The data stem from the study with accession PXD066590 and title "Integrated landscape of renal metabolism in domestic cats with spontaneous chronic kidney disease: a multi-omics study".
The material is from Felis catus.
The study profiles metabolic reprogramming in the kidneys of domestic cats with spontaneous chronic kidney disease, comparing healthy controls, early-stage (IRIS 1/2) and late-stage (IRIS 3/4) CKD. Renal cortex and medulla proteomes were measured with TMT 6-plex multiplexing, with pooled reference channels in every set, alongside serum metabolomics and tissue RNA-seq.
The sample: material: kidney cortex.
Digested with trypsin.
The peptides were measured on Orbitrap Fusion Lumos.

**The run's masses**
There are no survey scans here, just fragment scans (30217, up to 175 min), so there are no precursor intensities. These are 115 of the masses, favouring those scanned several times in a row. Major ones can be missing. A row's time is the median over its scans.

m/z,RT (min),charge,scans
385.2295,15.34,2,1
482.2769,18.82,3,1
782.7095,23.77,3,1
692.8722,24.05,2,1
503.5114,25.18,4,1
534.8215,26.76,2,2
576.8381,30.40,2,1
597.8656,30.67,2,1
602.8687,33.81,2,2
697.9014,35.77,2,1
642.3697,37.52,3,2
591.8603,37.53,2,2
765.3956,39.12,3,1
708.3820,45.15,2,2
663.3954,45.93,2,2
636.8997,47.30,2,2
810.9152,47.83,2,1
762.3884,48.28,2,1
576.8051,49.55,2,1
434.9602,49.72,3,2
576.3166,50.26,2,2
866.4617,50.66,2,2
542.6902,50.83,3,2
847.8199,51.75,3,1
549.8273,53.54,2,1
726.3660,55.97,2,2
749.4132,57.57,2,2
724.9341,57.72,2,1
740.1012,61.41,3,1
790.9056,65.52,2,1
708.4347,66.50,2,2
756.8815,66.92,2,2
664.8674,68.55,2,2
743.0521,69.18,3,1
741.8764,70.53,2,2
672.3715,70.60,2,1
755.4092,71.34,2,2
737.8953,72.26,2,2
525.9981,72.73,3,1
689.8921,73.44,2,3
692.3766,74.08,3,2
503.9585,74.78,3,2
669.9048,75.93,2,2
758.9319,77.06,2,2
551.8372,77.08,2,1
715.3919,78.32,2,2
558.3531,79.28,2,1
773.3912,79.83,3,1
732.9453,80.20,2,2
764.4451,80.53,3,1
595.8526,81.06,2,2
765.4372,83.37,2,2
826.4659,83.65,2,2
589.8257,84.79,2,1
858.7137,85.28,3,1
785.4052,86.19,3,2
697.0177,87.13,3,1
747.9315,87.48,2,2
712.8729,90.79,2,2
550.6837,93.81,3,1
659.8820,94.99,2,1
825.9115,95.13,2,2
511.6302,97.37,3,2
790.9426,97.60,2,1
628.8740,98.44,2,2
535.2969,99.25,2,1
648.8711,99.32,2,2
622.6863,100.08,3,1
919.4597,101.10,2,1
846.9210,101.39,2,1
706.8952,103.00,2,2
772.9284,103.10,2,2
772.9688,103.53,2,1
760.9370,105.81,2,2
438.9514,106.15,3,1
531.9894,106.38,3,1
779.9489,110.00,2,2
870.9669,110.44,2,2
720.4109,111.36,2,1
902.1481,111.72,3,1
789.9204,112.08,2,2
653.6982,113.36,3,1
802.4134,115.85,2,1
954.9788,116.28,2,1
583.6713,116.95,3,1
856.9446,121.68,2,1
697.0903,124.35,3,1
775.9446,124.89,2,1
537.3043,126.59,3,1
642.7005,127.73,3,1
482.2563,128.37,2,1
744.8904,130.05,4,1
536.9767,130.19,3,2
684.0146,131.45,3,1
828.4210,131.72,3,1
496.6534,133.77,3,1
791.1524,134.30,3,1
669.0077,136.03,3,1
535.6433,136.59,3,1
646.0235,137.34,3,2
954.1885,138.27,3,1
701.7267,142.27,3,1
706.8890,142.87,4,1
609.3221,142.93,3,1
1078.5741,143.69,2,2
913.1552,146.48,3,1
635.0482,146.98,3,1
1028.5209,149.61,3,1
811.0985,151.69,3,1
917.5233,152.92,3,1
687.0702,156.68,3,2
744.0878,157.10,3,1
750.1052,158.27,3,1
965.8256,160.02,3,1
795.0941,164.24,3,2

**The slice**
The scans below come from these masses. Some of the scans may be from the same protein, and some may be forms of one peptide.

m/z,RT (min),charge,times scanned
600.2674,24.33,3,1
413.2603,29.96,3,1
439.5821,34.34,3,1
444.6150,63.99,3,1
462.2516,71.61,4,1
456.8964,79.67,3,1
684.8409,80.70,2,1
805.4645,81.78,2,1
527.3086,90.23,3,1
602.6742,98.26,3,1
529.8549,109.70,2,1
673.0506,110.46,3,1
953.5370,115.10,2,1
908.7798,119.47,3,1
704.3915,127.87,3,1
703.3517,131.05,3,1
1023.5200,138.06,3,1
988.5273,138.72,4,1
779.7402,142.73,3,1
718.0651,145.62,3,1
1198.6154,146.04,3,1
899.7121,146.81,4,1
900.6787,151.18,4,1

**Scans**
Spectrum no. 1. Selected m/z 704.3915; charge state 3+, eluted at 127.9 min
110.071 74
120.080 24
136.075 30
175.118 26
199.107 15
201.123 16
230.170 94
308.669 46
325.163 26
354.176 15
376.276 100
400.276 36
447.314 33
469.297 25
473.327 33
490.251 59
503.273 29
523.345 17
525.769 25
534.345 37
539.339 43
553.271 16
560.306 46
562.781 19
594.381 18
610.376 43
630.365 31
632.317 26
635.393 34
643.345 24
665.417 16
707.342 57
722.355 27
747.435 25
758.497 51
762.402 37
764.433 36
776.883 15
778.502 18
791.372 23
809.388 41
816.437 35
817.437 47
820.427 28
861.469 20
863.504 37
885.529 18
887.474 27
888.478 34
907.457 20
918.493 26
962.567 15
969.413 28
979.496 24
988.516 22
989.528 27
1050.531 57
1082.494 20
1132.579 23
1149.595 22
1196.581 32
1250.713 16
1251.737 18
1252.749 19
Peak annotations: y1 +K[+229.1629] at 376.276; y2 +A at 447.314; y3 +S at 534.345; y4 +T at 635.393; y5 +E at 764.433; y6 +V at 863.504; y7 +V at 962.567; b4 at 722.355; b5 +S at 809.388; b7 +IG at 979.496; b8 +A at 1050.531; b9 +V at 1149.595; b5-H2O at 791.372; imm Y at 136.075; cleaved tag at 230.170
Rank 1: [+229.1629]-EYAESIGAVVVETSAK[+229.1629]
Reliability: almost certain
Likely interfering peptide: [+229.1629]-GM[+15.9949]NTLVGYDLVPEPK[+229.1629], 3+, precursor 703.05. Ions: y2 at 473.327; b5 at 762.402; b6 at 861.469; b7 at 918.493; b9 at 1196.581

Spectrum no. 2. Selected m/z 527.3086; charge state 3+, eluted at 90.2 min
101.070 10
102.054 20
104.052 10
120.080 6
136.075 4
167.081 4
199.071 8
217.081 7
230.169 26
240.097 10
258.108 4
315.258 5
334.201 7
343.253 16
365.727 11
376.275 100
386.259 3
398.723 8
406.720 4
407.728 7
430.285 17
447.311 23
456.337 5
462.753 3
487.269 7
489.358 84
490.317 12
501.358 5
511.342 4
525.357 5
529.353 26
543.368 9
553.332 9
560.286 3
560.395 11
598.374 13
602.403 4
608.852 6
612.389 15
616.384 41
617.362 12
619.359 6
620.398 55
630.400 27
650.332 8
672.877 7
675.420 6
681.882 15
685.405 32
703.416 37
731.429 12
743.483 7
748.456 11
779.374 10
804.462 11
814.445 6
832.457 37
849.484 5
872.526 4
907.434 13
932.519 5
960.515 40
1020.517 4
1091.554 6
Peak annotations: y1 +K[+229.1629] at 376.275; y2 +L at 489.358; y3 +M at 620.398; y4 +Q at 748.456; b1 +[+229.1629]-I at 343.253; b2 +S at 430.285; b3 +V at 529.353; b4 +S at 616.384; b5 +S at 703.416; b6 +E at 832.457; b7 +Q at 960.515; b8 +M at 1091.554; y4-NH3 at 731.429; b3-H2O at 511.342; b4-H2O at 598.374; b5-H2O at 685.405; b6-H2O at 814.445; a1 at 315.258; a3 at 501.358; a5 at 675.420; a6 at 804.462; a7 at 932.519; int(SE-H2O) at 199.071; int(SE) at 217.081; int(EQ-H2O) at 240.097; int(EQ) at 258.108; imm Q at 101.070; imm E at 102.054; imm M at 104.052; cleaved tag at 230.169
Rank 1: [+229.1629]-ISVSSEQMLK[+229.1629]
Reliability: almost certain

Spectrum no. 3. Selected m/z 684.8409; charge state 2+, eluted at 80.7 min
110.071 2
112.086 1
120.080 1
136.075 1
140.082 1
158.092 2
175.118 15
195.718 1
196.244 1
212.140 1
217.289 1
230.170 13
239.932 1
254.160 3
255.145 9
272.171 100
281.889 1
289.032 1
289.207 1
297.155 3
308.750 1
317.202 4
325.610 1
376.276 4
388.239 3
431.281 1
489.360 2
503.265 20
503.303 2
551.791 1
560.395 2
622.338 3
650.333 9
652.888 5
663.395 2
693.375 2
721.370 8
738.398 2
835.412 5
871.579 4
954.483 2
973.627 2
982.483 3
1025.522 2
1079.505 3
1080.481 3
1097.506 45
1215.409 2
Peak annotations: y1 +R at 175.118; y2 +P at 272.171; b1 +[+229.1629]-S at 317.202; b2 +A at 388.239; b3 +D at 503.265; b4 +F at 650.333; b5 +A at 721.370; b6 +N at 835.412; b7 +F at 982.483; b8 +D at 1097.506; y1-NH3 at 158.092; y2-H2O at 254.160; y2-NH3 at 255.145; b8-H2O at 1079.505; b8-NH3 at 1080.481; a1 at 289.207; a4 at 622.338; a5 at 693.375; a7 at 954.483; imm R-NH3 at 112.086; imm F at 120.080; cleaved tag at 230.170
Rank 1: [+229.1629]-SADFANFDPR
Reliability: almost certain

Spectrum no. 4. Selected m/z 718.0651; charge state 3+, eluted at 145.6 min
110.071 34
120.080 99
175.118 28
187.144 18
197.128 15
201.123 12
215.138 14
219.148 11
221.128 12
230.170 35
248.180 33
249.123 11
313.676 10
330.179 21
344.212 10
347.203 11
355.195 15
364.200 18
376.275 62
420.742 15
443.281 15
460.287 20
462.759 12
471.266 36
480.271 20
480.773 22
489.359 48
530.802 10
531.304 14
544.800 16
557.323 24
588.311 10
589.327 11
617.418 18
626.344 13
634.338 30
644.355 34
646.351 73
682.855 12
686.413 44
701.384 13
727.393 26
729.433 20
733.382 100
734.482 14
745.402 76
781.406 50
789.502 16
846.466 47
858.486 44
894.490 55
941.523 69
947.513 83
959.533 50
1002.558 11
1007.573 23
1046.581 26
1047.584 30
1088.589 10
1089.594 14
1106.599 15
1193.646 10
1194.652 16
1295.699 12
Peak annotations: y1 +R at 175.118; y3 +TA at 347.203; y4 +L at 460.287; y5 +E at 589.327; y6 +G at 646.351; y7 +S at 733.382; y8 +L at 846.466; y9 +T at 947.513; y10 +V at 1046.581; y11 +F at 1193.646; b1 +[+229.1629]-N at 344.212; b2 +V at 443.281; b3 +N at 557.323; b4 +S at 644.355; b5 +T at 745.402; b6 +L at 858.486; b7 +T at 959.533; b8 +F at 1106.599; y3-NH3 at 330.179; b4-H2O at 626.344; b5-H2O at 727.393; b7-H2O at 941.523; b8-H2O at 1088.589; int(TL-CO) at 187.144; int(TL-H2O) at 197.128; int(VT) at 201.123; int(TL) at 215.138; int(TF-CO) at 221.128; int(TF) at 249.123; imm F at 120.080; cleaved tag at 230.170; y10 13C at 1047.584
Rank 1: [+229.1629]-NVNSTLTFVTLSGELTAR
Reliability: almost certain

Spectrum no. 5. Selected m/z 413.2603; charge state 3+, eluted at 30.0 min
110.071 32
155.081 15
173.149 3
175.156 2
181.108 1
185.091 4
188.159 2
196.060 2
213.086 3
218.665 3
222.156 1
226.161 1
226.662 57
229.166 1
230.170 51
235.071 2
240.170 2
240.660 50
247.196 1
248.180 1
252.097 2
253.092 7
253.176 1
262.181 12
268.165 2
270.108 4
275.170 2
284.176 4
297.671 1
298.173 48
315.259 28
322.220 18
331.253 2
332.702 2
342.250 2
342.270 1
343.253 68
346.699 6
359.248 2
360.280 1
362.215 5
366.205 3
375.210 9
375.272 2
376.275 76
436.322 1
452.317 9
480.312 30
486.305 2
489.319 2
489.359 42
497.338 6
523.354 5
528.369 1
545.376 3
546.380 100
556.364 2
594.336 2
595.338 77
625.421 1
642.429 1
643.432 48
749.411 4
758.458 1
Peak annotations: y1 +K[+229.1629] at 376.275; y2 +L at 489.359; y3 +G at 546.380; y4 +P at 643.432; y4^2+ at 322.220; y5 +D at 758.458; b1 +[+229.1629]-I at 343.253; b2 +H at 480.312; b2^2+ at 240.660; b3 +D at 595.338; b3^2+ at 298.173; b4^2+ +P at 346.699; b5 +G at 749.411; b5^2+ at 375.210; y1-NH3 at 359.248; y3-H2O at 528.369; y4-H2O at 625.421; b5-H2O^2+ at 366.205; a1 at 315.259; a2 at 452.317; int(PG) at 155.081; int(DP-CO) at 185.091; int(DP) at 213.086; int(HD) at 253.092; int(PGL) at 268.165; int(DPG) at 270.108; imm H at 110.071; cleaved tag at 230.170
Rank 1: [+229.1629]-IHDPGLK[+229.1629]
Reliability: almost certain

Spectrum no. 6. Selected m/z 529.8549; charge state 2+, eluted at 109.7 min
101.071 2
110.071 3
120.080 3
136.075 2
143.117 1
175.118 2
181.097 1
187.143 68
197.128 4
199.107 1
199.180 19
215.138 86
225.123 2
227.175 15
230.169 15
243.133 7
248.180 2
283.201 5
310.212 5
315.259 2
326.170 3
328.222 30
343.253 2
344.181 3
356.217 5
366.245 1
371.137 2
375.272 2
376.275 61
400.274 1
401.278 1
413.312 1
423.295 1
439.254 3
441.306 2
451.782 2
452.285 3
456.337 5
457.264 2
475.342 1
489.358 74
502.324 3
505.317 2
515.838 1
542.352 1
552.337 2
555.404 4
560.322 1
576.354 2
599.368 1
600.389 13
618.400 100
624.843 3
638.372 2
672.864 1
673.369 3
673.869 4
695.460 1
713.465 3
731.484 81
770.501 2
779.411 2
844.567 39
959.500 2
Peak annotations: y1 +K[+229.1629] at 376.275; y2 +I at 489.358; y3 +E at 618.400; y4 +I at 731.484; y4^2+ at 366.245; b2 +IL at 227.175; b3 +T at 328.222; b4 +I at 441.306; y3-H2O at 600.389; b3-H2O at 310.212; b4-H2O at 423.295; b5-H2O at 552.337; a2 at 199.180; a4 at 413.312; int(LT-CO) at 187.143; int(LT-H2O) at 197.128; int(LT) at 215.138; int(IE-H2O) at 225.123; int(IE) at 243.133; int(TIE-H2O) at 326.170; int(TIE) at 344.181; int(IEI) at 356.217; int(LTIE) at 457.264; cleaved tag at 230.169
Rank 1: ILTIEIK[+229.1629]
Reliability: highly likely

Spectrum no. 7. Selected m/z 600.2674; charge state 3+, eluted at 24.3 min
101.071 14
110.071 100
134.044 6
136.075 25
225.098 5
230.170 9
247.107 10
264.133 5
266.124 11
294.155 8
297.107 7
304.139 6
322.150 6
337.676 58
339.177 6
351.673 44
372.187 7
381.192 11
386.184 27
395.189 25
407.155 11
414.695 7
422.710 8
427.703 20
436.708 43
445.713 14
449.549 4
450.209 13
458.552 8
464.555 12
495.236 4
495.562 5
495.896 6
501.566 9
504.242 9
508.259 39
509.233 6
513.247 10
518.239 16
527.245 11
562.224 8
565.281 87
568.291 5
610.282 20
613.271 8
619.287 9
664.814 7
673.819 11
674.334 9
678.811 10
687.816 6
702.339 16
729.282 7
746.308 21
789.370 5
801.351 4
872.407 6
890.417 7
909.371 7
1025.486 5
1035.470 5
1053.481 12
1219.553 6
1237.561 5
Peak annotations: y1 +D at 134.044; y2 +Y at 297.107; y4 +HQ at 562.224; y6 +PS at 746.308; y7 +Y at 909.371; b2 +[+229.1629]-YD at 508.259; b3 +G at 565.281; b4 +H at 702.339; b4^2+ at 351.673; b5 +S at 789.370; b5^2+ at 395.189; b6 +T at 890.417; b6^2+ at 445.713; b7 +Y at 1053.481; b7^2+ at 527.245; b9 +PS at 1237.561; b9^2+ at 619.287; b10^2+ +H at 687.816; y3-H2O at 407.155; y6-NH3 at 729.282; b5-H2O^2+ at 386.184; b6-H2O at 872.407; b6-H2O^2+ at 436.708; b7-H2O at 1035.470; b7-H2O^2+ at 518.239; b9-H2O at 1219.553; b9-H2O^2+ at 610.282; b10-H2O^2+ at 678.811; a7 at 1025.486; int(HS) at 225.098; int(HQ) at 266.124; int(PSH-H2O) at 304.139; int(PSH) at 322.150; int(PSHQ) at 450.209; int(PSHQY) at 613.271; imm Q at 101.071; imm H at 110.071; imm Y at 136.075; cleaved tag at 230.170
Rank 1: [+229.1629]-YDGHSTYPSHQYD
Reliability: almost certain

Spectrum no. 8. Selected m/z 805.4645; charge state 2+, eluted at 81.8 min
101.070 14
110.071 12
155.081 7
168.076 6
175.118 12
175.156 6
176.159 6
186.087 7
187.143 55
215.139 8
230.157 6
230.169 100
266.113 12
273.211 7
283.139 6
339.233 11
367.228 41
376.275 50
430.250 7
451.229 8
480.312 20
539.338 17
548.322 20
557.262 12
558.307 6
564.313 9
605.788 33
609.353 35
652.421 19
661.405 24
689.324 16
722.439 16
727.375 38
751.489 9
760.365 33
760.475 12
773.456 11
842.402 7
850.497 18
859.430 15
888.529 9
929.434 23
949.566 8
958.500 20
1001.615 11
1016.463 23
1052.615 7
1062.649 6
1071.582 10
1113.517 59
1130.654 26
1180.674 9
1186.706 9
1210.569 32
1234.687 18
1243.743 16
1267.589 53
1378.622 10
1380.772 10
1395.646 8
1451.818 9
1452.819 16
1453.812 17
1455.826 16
Peak annotations: y1 +K[+229.1629] at 376.275; y2 +Y at 539.338; y3 +L at 652.421; y4 +V at 751.489; y7 +SDV at 1052.615; y9 +GA at 1180.674; b2 +[+229.1629]-AE at 430.250; b4 +GA at 558.307; b6 +SD at 760.365; b7 +V at 859.430; b8 +V at 958.500; b9 +L at 1071.582; a1 at 273.211; cleaved tag at 230.169
Rank 1: [+229.1629]-AEGASDVVLYK[+229.1629]
Reliability: almost certain

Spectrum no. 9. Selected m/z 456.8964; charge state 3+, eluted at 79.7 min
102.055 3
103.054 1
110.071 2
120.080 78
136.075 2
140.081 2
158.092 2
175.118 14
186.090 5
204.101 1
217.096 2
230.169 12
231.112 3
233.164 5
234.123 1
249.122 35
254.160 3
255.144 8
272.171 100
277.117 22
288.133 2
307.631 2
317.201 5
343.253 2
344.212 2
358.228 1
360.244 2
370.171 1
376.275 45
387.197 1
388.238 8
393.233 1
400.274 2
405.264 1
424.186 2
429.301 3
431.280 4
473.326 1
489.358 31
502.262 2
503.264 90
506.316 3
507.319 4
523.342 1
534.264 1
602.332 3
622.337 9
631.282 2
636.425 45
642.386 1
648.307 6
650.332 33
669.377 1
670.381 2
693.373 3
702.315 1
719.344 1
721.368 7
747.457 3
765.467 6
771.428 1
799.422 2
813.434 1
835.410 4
The same neutral mass as scan 3, in a different charge state. Recurring here: that scan's b1, b2, b3, b4, b5, b6, y1 and y2.
Peak annotations: y1 +R at 175.118; y2 +P at 272.171; y3 +D at 387.197; y4 +F at 534.264; y5 +N at 648.307; y6 +A at 719.344; b1 +[+229.1629]-S at 317.201; b2 +A at 388.238; b3 +D at 503.264; b4 +F at 650.332; b5 +A at 721.368; b6 +N at 835.410; y1-NH3 at 158.092; y2-H2O at 254.160; y2-NH3 at 255.144; y3-NH3 at 370.171; y5-NH3 at 631.282; y6-NH3 at 702.315; a2 at 360.244; a4 at 622.337; a5 at 693.373; imm F at 120.080; cleaved tag at 230.169
Rank 1: [+229.1629]-SADFANFDPR
Reliability: almost certain

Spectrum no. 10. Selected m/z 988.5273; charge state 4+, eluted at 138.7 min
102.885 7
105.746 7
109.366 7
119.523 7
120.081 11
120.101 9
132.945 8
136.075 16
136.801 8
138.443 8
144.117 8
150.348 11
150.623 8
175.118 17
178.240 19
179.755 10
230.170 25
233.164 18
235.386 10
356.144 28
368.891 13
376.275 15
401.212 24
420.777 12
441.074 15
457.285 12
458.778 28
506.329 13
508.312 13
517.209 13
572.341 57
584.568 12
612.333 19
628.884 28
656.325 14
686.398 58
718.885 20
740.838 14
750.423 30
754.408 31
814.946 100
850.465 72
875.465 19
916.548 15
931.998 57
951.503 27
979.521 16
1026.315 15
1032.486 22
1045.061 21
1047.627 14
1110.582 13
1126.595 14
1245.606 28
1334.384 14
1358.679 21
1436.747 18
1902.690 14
Peak annotations: y1 +K[+229.1629] at 376.275; y8^2+ at 612.333; y11^2+ +GGV at 718.885; y12^2+ +A at 754.408; y14^2+ +EI at 875.465; y17^2+ +LPE at 1045.061; y18^2+ +Y at 1126.595; b4 at 916.548; b4^2+ at 458.778; b5^2+ +V at 508.312; b6^2+ +Q at 572.341; b7^2+ +I at 628.884; b8^2+ +D at 686.398; b9^2+ +Q at 750.423; b10^2+ +E at 814.946; b11^2+ +A at 850.465; b12^2+ +Y at 931.998; b13-H2O^2+ at 979.521; int(PEE) at 356.144; imm Y at 136.075; cleaved tag at 230.170
Rank 1: [+229.1629]-K[+229.1629]DVDVQIDQEAYLPEEIAGGVEIYNGDRK[+229.1629]
Reliability: almost certain

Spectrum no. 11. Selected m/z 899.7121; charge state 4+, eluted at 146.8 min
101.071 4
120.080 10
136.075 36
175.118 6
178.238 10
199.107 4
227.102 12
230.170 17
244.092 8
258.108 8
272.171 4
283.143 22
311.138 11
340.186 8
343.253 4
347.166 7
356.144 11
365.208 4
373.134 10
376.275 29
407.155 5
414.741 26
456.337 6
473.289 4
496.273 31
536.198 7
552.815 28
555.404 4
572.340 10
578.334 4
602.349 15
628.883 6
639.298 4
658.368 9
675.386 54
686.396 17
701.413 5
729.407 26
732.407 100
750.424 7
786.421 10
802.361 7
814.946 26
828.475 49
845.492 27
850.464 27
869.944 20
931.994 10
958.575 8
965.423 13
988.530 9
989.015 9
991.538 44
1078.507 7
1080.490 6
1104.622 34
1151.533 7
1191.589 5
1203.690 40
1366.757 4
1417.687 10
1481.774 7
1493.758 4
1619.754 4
Peak annotations: y1 +R at 175.118; y3 +GD at 347.166; y10 at 1080.490; y11 +A at 1151.533; y15 at 1619.754; b6^2+ at 572.340; b7^2+ +I at 628.883; b8^2+ +D at 686.396; b9^2+ +Q at 750.424; b10^2+ +E at 814.946; b11^2+ +A at 850.464; b12^2+ +Y at 931.994; b13^2+ +L at 988.530; imm Q at 101.071; imm Y at 136.075; cleaved tag at 230.170
Rank 1: [+229.1629]-K[+229.1629]DVDVQIDQEAYLPEEIAGGVEIYN[+0.9840]GDR selected as M+1
Reliability: more likely than not

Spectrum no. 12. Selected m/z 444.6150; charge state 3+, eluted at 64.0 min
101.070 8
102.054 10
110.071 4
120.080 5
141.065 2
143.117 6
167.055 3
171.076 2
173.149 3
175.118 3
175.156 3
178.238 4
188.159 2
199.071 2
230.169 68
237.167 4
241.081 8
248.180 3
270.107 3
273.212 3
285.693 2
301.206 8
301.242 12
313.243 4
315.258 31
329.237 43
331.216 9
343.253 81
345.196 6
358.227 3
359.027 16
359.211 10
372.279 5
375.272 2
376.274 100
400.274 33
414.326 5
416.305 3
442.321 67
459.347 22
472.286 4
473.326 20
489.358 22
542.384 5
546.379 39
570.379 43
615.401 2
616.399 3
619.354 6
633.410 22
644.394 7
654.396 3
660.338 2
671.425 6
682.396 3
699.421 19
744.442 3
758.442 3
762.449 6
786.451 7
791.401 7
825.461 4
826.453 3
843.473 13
Peak annotations: y1 +K[+229.1629] at 376.274; y2 +L at 489.358; y3 +G at 546.379; y4 +S at 633.410; y5 +E at 762.449; b1 +[+229.1629]-V at 329.237; b2 +L at 442.321; b3 +Q at 570.379; b4 +E at 699.421; b5 +S at 786.451; b6 +G at 843.473; y4-H2O at 615.401; y5-H2O at 744.442; b4-NH3 at 682.396; b6-H2O at 825.461; b6-NH3 at 826.453; a1 at 301.242; a2 at 414.326; a3 at 542.384; a4 at 671.425; imm Q at 101.070; imm E at 102.054; cleaved tag at 230.169
Rank 1: [+229.1629]-VLQESGLK[+229.1629]
Reliability: almost certain

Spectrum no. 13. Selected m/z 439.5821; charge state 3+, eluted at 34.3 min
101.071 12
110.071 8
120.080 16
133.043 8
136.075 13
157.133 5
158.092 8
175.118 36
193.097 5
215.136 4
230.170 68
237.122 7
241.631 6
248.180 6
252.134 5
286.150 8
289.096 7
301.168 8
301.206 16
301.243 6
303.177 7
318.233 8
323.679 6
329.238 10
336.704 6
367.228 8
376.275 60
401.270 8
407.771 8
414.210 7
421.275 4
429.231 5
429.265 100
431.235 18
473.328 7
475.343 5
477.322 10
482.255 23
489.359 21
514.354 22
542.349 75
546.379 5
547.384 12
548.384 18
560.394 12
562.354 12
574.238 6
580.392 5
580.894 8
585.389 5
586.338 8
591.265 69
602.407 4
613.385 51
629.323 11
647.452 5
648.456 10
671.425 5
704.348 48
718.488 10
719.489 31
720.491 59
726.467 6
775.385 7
Peak annotations: y1 +R at 175.118; y2 +Q at 303.177; y3 +Q at 431.235; y4 +C[+57.0215] at 591.265; y5 +I at 704.348; y6 +A at 775.385; b1 +[+229.1629]-A at 301.206; b2 +Q at 429.265; b3 +L at 542.349; b4 +A at 613.385; b5 +I at 726.467; y1-NH3 at 158.092; y2-NH3 at 286.150; y3-NH3 at 414.210; y4-NH3 at 574.238; a2 at 401.270; a3 at 514.354; a4 at 585.389; int(C[+57.0215]Q) at 289.096; imm Q at 101.071; imm C(cam) at 133.043; cleaved tag at 230.170
Rank 1: [+229.1629]-AQLAIC[+57.0215]QQR
Reliability: almost certain

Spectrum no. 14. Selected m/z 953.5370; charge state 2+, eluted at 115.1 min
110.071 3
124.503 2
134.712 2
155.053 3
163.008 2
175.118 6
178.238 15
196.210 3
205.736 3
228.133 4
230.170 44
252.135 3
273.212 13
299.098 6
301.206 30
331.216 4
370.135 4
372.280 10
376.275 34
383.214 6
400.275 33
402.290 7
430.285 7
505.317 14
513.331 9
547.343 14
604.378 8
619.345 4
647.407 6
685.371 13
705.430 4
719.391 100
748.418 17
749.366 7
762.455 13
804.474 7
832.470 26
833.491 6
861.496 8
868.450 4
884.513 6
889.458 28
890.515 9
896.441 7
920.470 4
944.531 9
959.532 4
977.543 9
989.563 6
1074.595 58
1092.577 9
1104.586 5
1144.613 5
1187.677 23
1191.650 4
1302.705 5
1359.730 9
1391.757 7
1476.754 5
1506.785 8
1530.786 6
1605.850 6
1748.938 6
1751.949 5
Peak annotations: y1 +K[+229.1629] at 376.275; y2 +E at 505.317; y3 +V at 604.378; y4 +T at 705.430; y5 +G at 762.455; y6 +A at 833.491; y7 +G at 890.515; y8 +S at 977.543; y9 +P at 1074.595; y10 +L at 1187.677; y12 +GD at 1359.730; y13 +F at 1506.785; y14 +V at 1605.850; b1 +[+229.1629]-A at 301.206; b2 +V at 400.275; b3 +F at 547.343; b5 +GD at 719.391; b6 +L at 832.470; b10 at 1144.613; b14 at 1530.786; y8-H2O at 959.532; a1 at 273.212; a2 at 372.280; prec-H2O^2+ at 944.531; cleaved tag at 230.170
Rank 1: [+229.1629]-AVFGDLPSGAGTVEK[+229.1629]
Reliability: almost certain

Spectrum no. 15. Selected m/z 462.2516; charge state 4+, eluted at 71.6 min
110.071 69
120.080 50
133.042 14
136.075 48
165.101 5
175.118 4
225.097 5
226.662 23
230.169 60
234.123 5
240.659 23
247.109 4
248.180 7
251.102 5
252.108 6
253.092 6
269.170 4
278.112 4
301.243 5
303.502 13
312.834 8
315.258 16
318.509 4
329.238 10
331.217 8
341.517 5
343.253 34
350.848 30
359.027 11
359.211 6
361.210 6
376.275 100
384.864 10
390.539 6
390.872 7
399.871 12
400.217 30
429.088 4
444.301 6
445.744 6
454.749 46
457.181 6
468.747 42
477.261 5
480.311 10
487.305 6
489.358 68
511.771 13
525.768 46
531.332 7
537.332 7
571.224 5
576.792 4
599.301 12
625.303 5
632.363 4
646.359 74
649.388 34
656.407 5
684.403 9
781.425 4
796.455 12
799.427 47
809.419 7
Peak annotations: y1 +K[+229.1629] at 376.275; y2 +L at 489.358; y3 +C[+57.0215] at 649.388; y4 +F at 796.455; b1 +[+229.1629]-I at 343.253; b2 +H at 480.311; b2^2+ at 240.659; b3 +G at 537.332; b3^2+ at 269.170; b4 +F at 684.403; b5 +D at 799.427; b5^2+ at 400.217; b6^2+ +H at 468.747; b6^3+ at 312.834; b7^2+ +N at 525.768; b7^3+ at 350.848; b8^2+ +F at 599.301; b8^3+ at 399.871; y3-NH3 at 632.363; a1 at 315.258; a4 at 656.407; int(DH-CO) at 225.097; int(HN) at 252.108; int(DH) at 253.092; int(HGFD) at 457.181; imm H at 110.071; imm F at 120.080; imm C(cam) at 133.042; cleaved tag at 230.169
Rank 1: [+229.1629]-IHGFDHNFC[+57.0215]LK[+229.1629]
Reliability: almost certain

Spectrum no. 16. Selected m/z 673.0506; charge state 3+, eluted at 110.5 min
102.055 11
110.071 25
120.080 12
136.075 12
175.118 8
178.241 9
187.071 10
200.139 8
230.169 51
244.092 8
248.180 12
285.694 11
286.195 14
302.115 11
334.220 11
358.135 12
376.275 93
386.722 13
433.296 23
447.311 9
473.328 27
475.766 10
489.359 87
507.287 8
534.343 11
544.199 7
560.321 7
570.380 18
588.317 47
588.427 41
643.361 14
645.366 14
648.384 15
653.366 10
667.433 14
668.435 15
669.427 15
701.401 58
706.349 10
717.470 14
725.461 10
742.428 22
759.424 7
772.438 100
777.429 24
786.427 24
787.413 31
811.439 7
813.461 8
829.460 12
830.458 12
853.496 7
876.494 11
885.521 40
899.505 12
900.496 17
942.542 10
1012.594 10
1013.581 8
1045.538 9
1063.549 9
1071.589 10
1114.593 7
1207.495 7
Peak annotations: y1 +K[+229.1629] at 376.275; y2 +G at 433.296; y3 +T at 534.343; y4 +N at 648.384; y5 +E at 777.429; y6 +V at 876.494; b5 at 787.413; b6 +L at 900.496; b7 +L at 1013.581; y5-H2O at 759.424; imm E at 102.055; cleaved tag at 230.169
Rank 1: [+229.1629]-VNTQN[+0.9840]LLQVENTGK[+229.1629]
Reliability: about even
Competing matches: [+229.1629]-VN[+0.9840]TQNLLQVENTGK[+229.1629] - less likely; [+229.1629]-VNTQ[+0.9840]NLLQVENTGK[+229.1629] - less likely

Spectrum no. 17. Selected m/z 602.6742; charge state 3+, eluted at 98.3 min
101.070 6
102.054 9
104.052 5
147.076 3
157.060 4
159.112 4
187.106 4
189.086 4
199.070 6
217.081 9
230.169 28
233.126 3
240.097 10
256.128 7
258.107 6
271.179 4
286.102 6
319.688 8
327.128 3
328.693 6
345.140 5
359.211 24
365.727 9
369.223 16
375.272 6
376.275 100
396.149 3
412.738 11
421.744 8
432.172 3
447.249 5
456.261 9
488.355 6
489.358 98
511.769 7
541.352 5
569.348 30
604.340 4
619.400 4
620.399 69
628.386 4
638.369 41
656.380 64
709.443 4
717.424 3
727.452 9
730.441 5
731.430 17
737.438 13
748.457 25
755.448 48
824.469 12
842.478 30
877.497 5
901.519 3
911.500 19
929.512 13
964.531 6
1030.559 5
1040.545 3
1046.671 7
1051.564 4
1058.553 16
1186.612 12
Compared with scan 2, the neutral mass is about 226.10 Da heavier. Shared peaks include scan 2's y1, y2, y3 and y4. Shifted by that mass: that scan's b1 to 569.348 (b3 here), b2 to 656.380 (b4 here), b3 to 755.448 (b5 here), b4 to 842.478 (b6 here), b5 to 929.512 (b7 here).
Peak annotations: y1 +K[+229.1629] at 376.275; y2 +L at 489.358; y3 +M at 620.399; y4 +Q at 748.457; y5 +E at 877.497; y6 +S at 964.531; y7 +S at 1051.564; b1 +[+229.1629]-E at 359.211; b2 +P at 456.261; b3 +I at 569.348; b4 +S at 656.380; b5 +V at 755.448; b6 +S at 842.478; b7 +S at 929.512; b8 +E at 1058.553; b9 +Q at 1186.612; y4-H2O at 730.441; y4-NH3 at 731.430; b4-H2O at 638.369; b5-H2O at 737.438; b6-H2O at 824.469; b7-H2O at 911.500; b8-H2O at 1040.545; a3 at 541.352; a4 at 628.386; a5 at 727.452; a7 at 901.519; a8 at 1030.559; int(SV-CO) at 159.112; int(SV) at 187.106; int(SE-CO) at 189.086; int(SE-H2O) at 199.070; int(SE) at 217.081; int(EQ-H2O) at 240.097; int(EQ) at 258.107; int(SEQ-H2O) at 327.128; int(SEQ) at 345.140; int(SSEQ) at 432.172; imm Q at 101.070; imm E at 102.054; imm M at 104.052; cleaved tag at 230.169
Rank 1: [+229.1629]-EPISVSSEQMLK[+229.1629]
Reliability: almost certain

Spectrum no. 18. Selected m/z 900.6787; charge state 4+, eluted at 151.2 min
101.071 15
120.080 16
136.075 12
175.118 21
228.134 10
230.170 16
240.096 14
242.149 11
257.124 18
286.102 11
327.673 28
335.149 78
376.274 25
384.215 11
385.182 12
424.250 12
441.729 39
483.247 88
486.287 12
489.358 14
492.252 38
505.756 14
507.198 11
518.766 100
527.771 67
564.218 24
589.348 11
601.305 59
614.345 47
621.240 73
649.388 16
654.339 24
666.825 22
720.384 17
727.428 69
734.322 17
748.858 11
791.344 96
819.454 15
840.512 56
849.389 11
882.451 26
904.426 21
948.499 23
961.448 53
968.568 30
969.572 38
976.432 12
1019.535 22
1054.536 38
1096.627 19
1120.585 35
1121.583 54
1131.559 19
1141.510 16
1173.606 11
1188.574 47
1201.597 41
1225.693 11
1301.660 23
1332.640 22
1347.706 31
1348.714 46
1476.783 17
Peak annotations: y1 +R at 175.118; y2 +C[+57.0215] at 335.149; y4 +GD at 507.198; y5 +G at 564.218; y6 +G at 621.240; y7 +L at 734.322; y8 +G at 791.344; y9 +L at 904.426; y10 +G at 961.448; y12 +GL at 1131.559; y13 +G at 1188.574; y14 +L at 1301.660; b2 +[+229.1629]-GH at 424.250; b4 +TE at 654.339; b4^2+ at 327.673; b5^2+ +L at 384.215; b6 +D at 882.451; b6^2+ at 441.729; b7^2+ +T at 492.252; b8 +A at 1054.536; b8^2+ at 527.771; b9 +F at 1201.597; b9^2+ at 601.305; b10 +M at 1332.640; b10^2+ at 666.825; b13^2+ +YSD at 849.389; b7-H2O^2+ at 483.247; b8-H2O^2+ at 518.766; b16-H2O^2+ at 976.432; b19-NH3^2+ at 1141.510; a9 at 1173.606; int(LGG) at 228.134; imm Q at 101.071; imm F at 120.080; imm Y at 136.075; cleaved tag at 230.170
Rank 1: [+229.1629]-GHTELDTAFMYSDGQSESILGGLGLGLGGGDC[+57.0215]R
Reliability: almost certain

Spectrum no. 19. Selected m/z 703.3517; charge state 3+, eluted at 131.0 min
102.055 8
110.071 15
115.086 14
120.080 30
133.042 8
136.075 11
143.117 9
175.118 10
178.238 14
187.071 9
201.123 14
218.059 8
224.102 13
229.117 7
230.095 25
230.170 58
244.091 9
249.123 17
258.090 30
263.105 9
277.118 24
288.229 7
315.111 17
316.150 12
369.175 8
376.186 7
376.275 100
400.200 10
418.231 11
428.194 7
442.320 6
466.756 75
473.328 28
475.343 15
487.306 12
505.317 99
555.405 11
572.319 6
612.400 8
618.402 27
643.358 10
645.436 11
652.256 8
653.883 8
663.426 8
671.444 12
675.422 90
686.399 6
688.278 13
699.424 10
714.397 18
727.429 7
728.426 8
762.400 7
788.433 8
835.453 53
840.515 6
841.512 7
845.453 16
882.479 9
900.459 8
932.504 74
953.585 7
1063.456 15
Peak annotations: y1 +K[+229.1629] at 376.275; y2 +E at 505.317; y3 +L at 618.402; y4 +G at 675.422; y5 +C[+57.0215] at 835.453; y5^2+ at 418.231; y6 +P at 932.504; y6^2+ at 466.756; b2 +FE at 277.118; b3 +V at 376.186; b10 at 1063.456; y2-H2O at 487.306; a2 at 249.123; int(GE) at 187.071; int(SL) at 201.123; int(C[+57.0215]G) at 218.059; int(EV) at 229.117; int(PC[+57.0215]-CO) at 230.095; int(GEG) at 244.091; int(PC[+57.0215]) at 258.090; int(PC[+57.0215]G) at 315.111; int(SLD) at 316.150; int(LPC[+57.0215]G) at 428.194; imm E at 102.055; imm F at 120.080; imm C(cam) at 133.042; cleaved tag at 230.170
Rank 1: FEVGEGESLDLPC[+57.0215]GLEK[+229.1629]
Reliability: almost certain

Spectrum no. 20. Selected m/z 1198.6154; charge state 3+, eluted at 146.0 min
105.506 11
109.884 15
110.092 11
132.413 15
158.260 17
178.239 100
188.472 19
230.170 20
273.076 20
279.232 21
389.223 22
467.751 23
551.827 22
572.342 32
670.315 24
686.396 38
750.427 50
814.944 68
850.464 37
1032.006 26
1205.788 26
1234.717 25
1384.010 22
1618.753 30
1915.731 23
Relative to scan 10, the neutral mass is about 357.26 Da lighter. Shared peaks include scan 10's b6^2+, b8^2+, b9^2+, b10^2+ and b11^2+.
Peak annotations: y15 at 1618.753; b6^2+ at 572.342; b8^2+ +ID at 686.396; b9^2+ +Q at 750.427; b10^2+ +E at 814.944; b11^2+ +A at 850.464; cleaved tag at 230.170
Rank 1: [+229.1629]-K[+229.1629]DVDVQIDQEAYLPEEIAGGVEIYNGDR
Reliability: about even

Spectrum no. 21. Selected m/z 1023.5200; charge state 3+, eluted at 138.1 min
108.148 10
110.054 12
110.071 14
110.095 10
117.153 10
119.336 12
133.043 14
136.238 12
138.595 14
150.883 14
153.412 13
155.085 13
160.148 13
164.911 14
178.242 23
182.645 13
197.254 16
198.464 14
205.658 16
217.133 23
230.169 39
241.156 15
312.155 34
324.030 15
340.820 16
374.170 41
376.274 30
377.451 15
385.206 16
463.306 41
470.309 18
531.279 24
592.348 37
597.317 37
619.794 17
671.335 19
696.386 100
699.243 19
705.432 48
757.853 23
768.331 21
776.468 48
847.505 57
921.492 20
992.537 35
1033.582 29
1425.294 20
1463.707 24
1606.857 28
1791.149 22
Peak annotations: y1 +K[+229.1629] at 376.274; y2 +S at 463.306; y3 +E at 592.348; y4 +L at 705.432; y5 +A at 776.468; y6 +A at 847.505; y7 +W at 1033.582; b3 +[+229.1629]-HTE at 597.317; b4 +V at 696.386; b7 +PAG at 921.492; b8 +A at 992.537; b12 at 1463.707; int(PVD) at 312.155; int(PFE) at 374.170; int(AALE) at 385.206; imm H at 110.071; imm C(cam) at 133.043; cleaved tag at 230.169
Rank 1: [+229.1629]-HTEVPAGAC[+57.0215]PVDPFEAQWAALESK[+229.1629]
Reliability: almost certain

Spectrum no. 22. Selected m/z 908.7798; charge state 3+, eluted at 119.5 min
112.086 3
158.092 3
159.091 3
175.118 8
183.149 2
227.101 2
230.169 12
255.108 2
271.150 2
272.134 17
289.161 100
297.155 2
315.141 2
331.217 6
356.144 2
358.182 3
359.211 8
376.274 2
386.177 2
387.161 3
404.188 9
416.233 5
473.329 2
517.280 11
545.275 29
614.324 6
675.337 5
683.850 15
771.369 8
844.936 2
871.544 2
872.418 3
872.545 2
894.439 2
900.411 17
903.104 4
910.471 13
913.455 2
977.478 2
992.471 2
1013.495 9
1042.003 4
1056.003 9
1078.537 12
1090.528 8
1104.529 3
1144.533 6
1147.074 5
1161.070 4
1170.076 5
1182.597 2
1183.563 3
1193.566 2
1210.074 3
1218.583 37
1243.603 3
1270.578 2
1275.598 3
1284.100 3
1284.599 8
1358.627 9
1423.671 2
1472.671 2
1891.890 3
Peak annotations: y1 +R at 175.118; y2 +N at 289.161; y3 +N[+0.9840] at 404.188; y5 +PL at 614.324; y8 +PAQ at 910.471; y11^2+ +NWR at 683.850; y16^2+ at 977.478; y17^2+ +E at 1042.003; y18^2+ +P at 1090.528; y20^2+ +GE at 1183.563; b1 +[+229.1629]-E at 359.211; b2 +G at 416.233; b3 +E at 545.275; b5 +PE at 771.369; b6 +E at 900.411; b7 +L at 1013.495; b8 +M at 1144.533; b9 +V at 1243.603; b10 +D at 1358.627; b11 +N at 1472.671; b16^2+ at 1056.003; b17^2+ +P at 1104.529; b18^2+ +L at 1161.070; b19^2+ +N[+0.9840] at 1218.583; b20^2+ +N at 1275.598; y1-NH3 at 158.092; y2-H2O at 271.150; y2-NH3 at 272.134; y3-H2O at 386.177; y3-NH3 at 387.161; y11-NH3^2+ at 675.337; b19-NH3^2+ at 1210.074; a1 at 331.217; a6 at 872.418; prec-NH3^3+ at 903.104; int(EP) at 227.101; int(PAQ) at 297.155; int(EPE) at 356.144; imm R-NH3 at 112.086; imm W at 159.091; cleaved tag at 230.169
Rank 1: [+229.1629]-EGEPEELMVDNWRPAQPLN[+0.9840]NR
Reliability: almost certain

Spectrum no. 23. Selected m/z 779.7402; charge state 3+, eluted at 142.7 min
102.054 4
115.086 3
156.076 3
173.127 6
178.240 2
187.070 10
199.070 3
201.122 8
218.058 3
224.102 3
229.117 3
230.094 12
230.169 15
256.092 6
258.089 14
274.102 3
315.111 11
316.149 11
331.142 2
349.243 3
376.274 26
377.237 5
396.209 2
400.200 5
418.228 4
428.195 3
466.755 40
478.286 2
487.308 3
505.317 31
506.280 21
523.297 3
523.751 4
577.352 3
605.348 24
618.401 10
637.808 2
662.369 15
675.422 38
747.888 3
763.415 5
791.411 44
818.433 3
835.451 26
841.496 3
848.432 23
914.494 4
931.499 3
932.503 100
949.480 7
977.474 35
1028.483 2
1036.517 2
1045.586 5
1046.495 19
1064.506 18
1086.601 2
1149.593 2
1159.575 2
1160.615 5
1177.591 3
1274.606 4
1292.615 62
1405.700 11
Relative to scan 19, the neutral mass is about 229.17 Da heavier. Recurring here: scan 19's y1, y2, y3, y4, y5, y5^2+, y6 and y6^2+. Shifted by that mass: scan 19's b2 to 506.280, b3 to 605.348, b10 to 1292.615.
Peak annotations: y1 +K[+229.1629] at 376.274; y2 +E at 505.317; y3 +L at 618.401; y4 +G at 675.422; y5 +C[+57.0215] at 835.451; y5^2+ at 418.228; y6 +P at 932.503; y6^2+ at 466.755; y7 +L at 1045.586; y7^2+ at 523.297; y8 +D at 1160.615; b1 +[+229.1629]-F at 377.237; b2 +E at 506.280; b3 +V at 605.348; b4 +G at 662.369; b5 +E at 791.411; b6 +G at 848.432; b7 +E at 977.474; b8 +S at 1064.506; b9 +L at 1177.591; b10 +D at 1292.615; b11 +L at 1405.700; y2-H2O at 487.308; y6-H2O at 914.494; b8-H2O at 1046.495; b9-H2O at 1159.575; b10-H2O at 1274.606; a1 at 349.243; a2 at 478.286; a3 at 577.352; a5 at 763.415; a7 at 949.480; a8 at 1036.517; a9 at 1149.593; int(SL-CO) at 173.127; int(GE) at 187.070; int(SL) at 201.122; int(C[+57.0215]G) at 218.058; int(EV) at 229.117; int(PC[+57.0215]-CO) at 230.094; int(GES-H2O) at 256.092; int(PC[+57.0215]) at 258.089; int(GES) at 274.102; int(PC[+57.0215]G) at 315.111; int(SLD) at 316.149; int(C[+57.0215]GL) at 331.142; int(LPC[+57.0215]G) at 428.195; imm E at 102.054; cleaved tag at 230.169
Rank 1: [+229.1629]-FEVGEGESLDLPC[+57.0215]GLEK[+229.1629]
Reliability: almost certain

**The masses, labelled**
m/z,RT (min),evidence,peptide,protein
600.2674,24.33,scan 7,[+229.1629]-YDGHSTYPSHQYD,BLVRB
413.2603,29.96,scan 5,[+229.1629]-IHDPGLK[+229.1629],CA2
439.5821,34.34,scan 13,[+229.1629]-AQLAIC[+57.0215]QQR,FKBP4
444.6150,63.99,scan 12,[+229.1629]-VLQESGLK[+229.1629],BLVRB
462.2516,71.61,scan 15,[+229.1629]-IHGFDHNFC[+57.0215]LK[+229.1629],GALM
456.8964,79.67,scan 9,[+229.1629]-SADFANFDPR,CA2
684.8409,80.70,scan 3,[+229.1629]-SADFANFDPR,CA2
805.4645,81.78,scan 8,[+229.1629]-AEGASDVVLYK[+229.1629],FARSB
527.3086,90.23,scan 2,[+229.1629]-ISVSSEQMLK[+229.1629],CA2
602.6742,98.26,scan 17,[+229.1629]-EPISVSSEQMLK[+229.1629],CA2
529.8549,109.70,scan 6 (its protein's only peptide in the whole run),ILTIEIK[+229.1629],DNAJB4 (rests on one peptide)
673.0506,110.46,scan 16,[+229.1629]-VNTQN[+0.9840]LLQVENTGK[+229.1629] (site uncertain),PBLD
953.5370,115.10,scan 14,[+229.1629]-AVFGDLPSGAGTVEK[+229.1629],GALM
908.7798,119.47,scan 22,[+229.1629]-EGEPEELMVDNWRPAQPLN[+0.9840]NR,CA2
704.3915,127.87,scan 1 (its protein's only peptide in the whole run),[+229.1629]-EYAESIGAVVVETSAK[+229.1629],RAB31 (rests on one peptide)
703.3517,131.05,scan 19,FEVGEGESLDLPC[+57.0215]GLEK[+229.1629],FKBP4
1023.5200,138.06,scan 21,[+229.1629]-HTEVPAGAC[+57.0215]PVDPFEAQWAALESK[+229.1629],NUMB
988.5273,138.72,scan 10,[+229.1629]-K[+229.1629]DVDVQIDQEAYLPEEIAGGVEIYNGDRK[+229.1629],ATP6V1E1
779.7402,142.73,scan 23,[+229.1629]-FEVGEGESLDLPC[+57.0215]GLEK[+229.1629],FKBP4
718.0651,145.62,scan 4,[+229.1629]-NVNSTLTFVTLSGELTAR,PBLD
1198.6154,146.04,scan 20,[+229.1629]-K[+229.1629]DVDVQIDQEAYLPEEIAGGVEIYNGDR (uncertain),"ATP6V1E1, if the peptide is right"
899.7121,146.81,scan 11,[+229.1629]-K[+229.1629]DVDVQIDQEAYLPEEIAGGVEIYN[+0.9840]GDR selected as M+1 (uncertain),"ATP6V1E1, if the peptide is right"
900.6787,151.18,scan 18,[+229.1629]-GHTELDTAFMYSDGQSESILGGLGLGLGGGDC[+57.0215]R,NADP-dependent oxidoreductase domain-containing protein (A0ABI7ZPU9)

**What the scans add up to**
- Scans 2, 3, 5, 9, 17 and 22: 5 peptides of Carbonic anhydrase (CA2, A0ABI7XXV4). These scans cover residues 39-45, 172-181, 213-224 and 233-253 of its 260 residues.
- Scans 4 and 16: 2 peptides of Phenazine biosynthesis like protein domain containing (PBLD, A0ABI7ZBV2). These scans cover residues 96-113 and 179-192 of its 288 residues.
- Scans 7 and 12: 2 peptides of NAD(P)-binding domain-containing protein (BLVRB, A0ABI8AMX9). These scans cover residues 160-167 and 216-228 of its 228 residues.
- Scans 13, 19 and 23: 2 peptides of peptidylprolyl isomerase (FKBP4, A0ABI7Z705). These scans cover residues 190-206 and 391-399 of its 464 residues.
- Scans 14 and 15: 2 peptides of Aldose 1-epimerase (GALM, A0ABI7YSR3). These scans cover residues 7-21 and 289-299 of its 392 residues.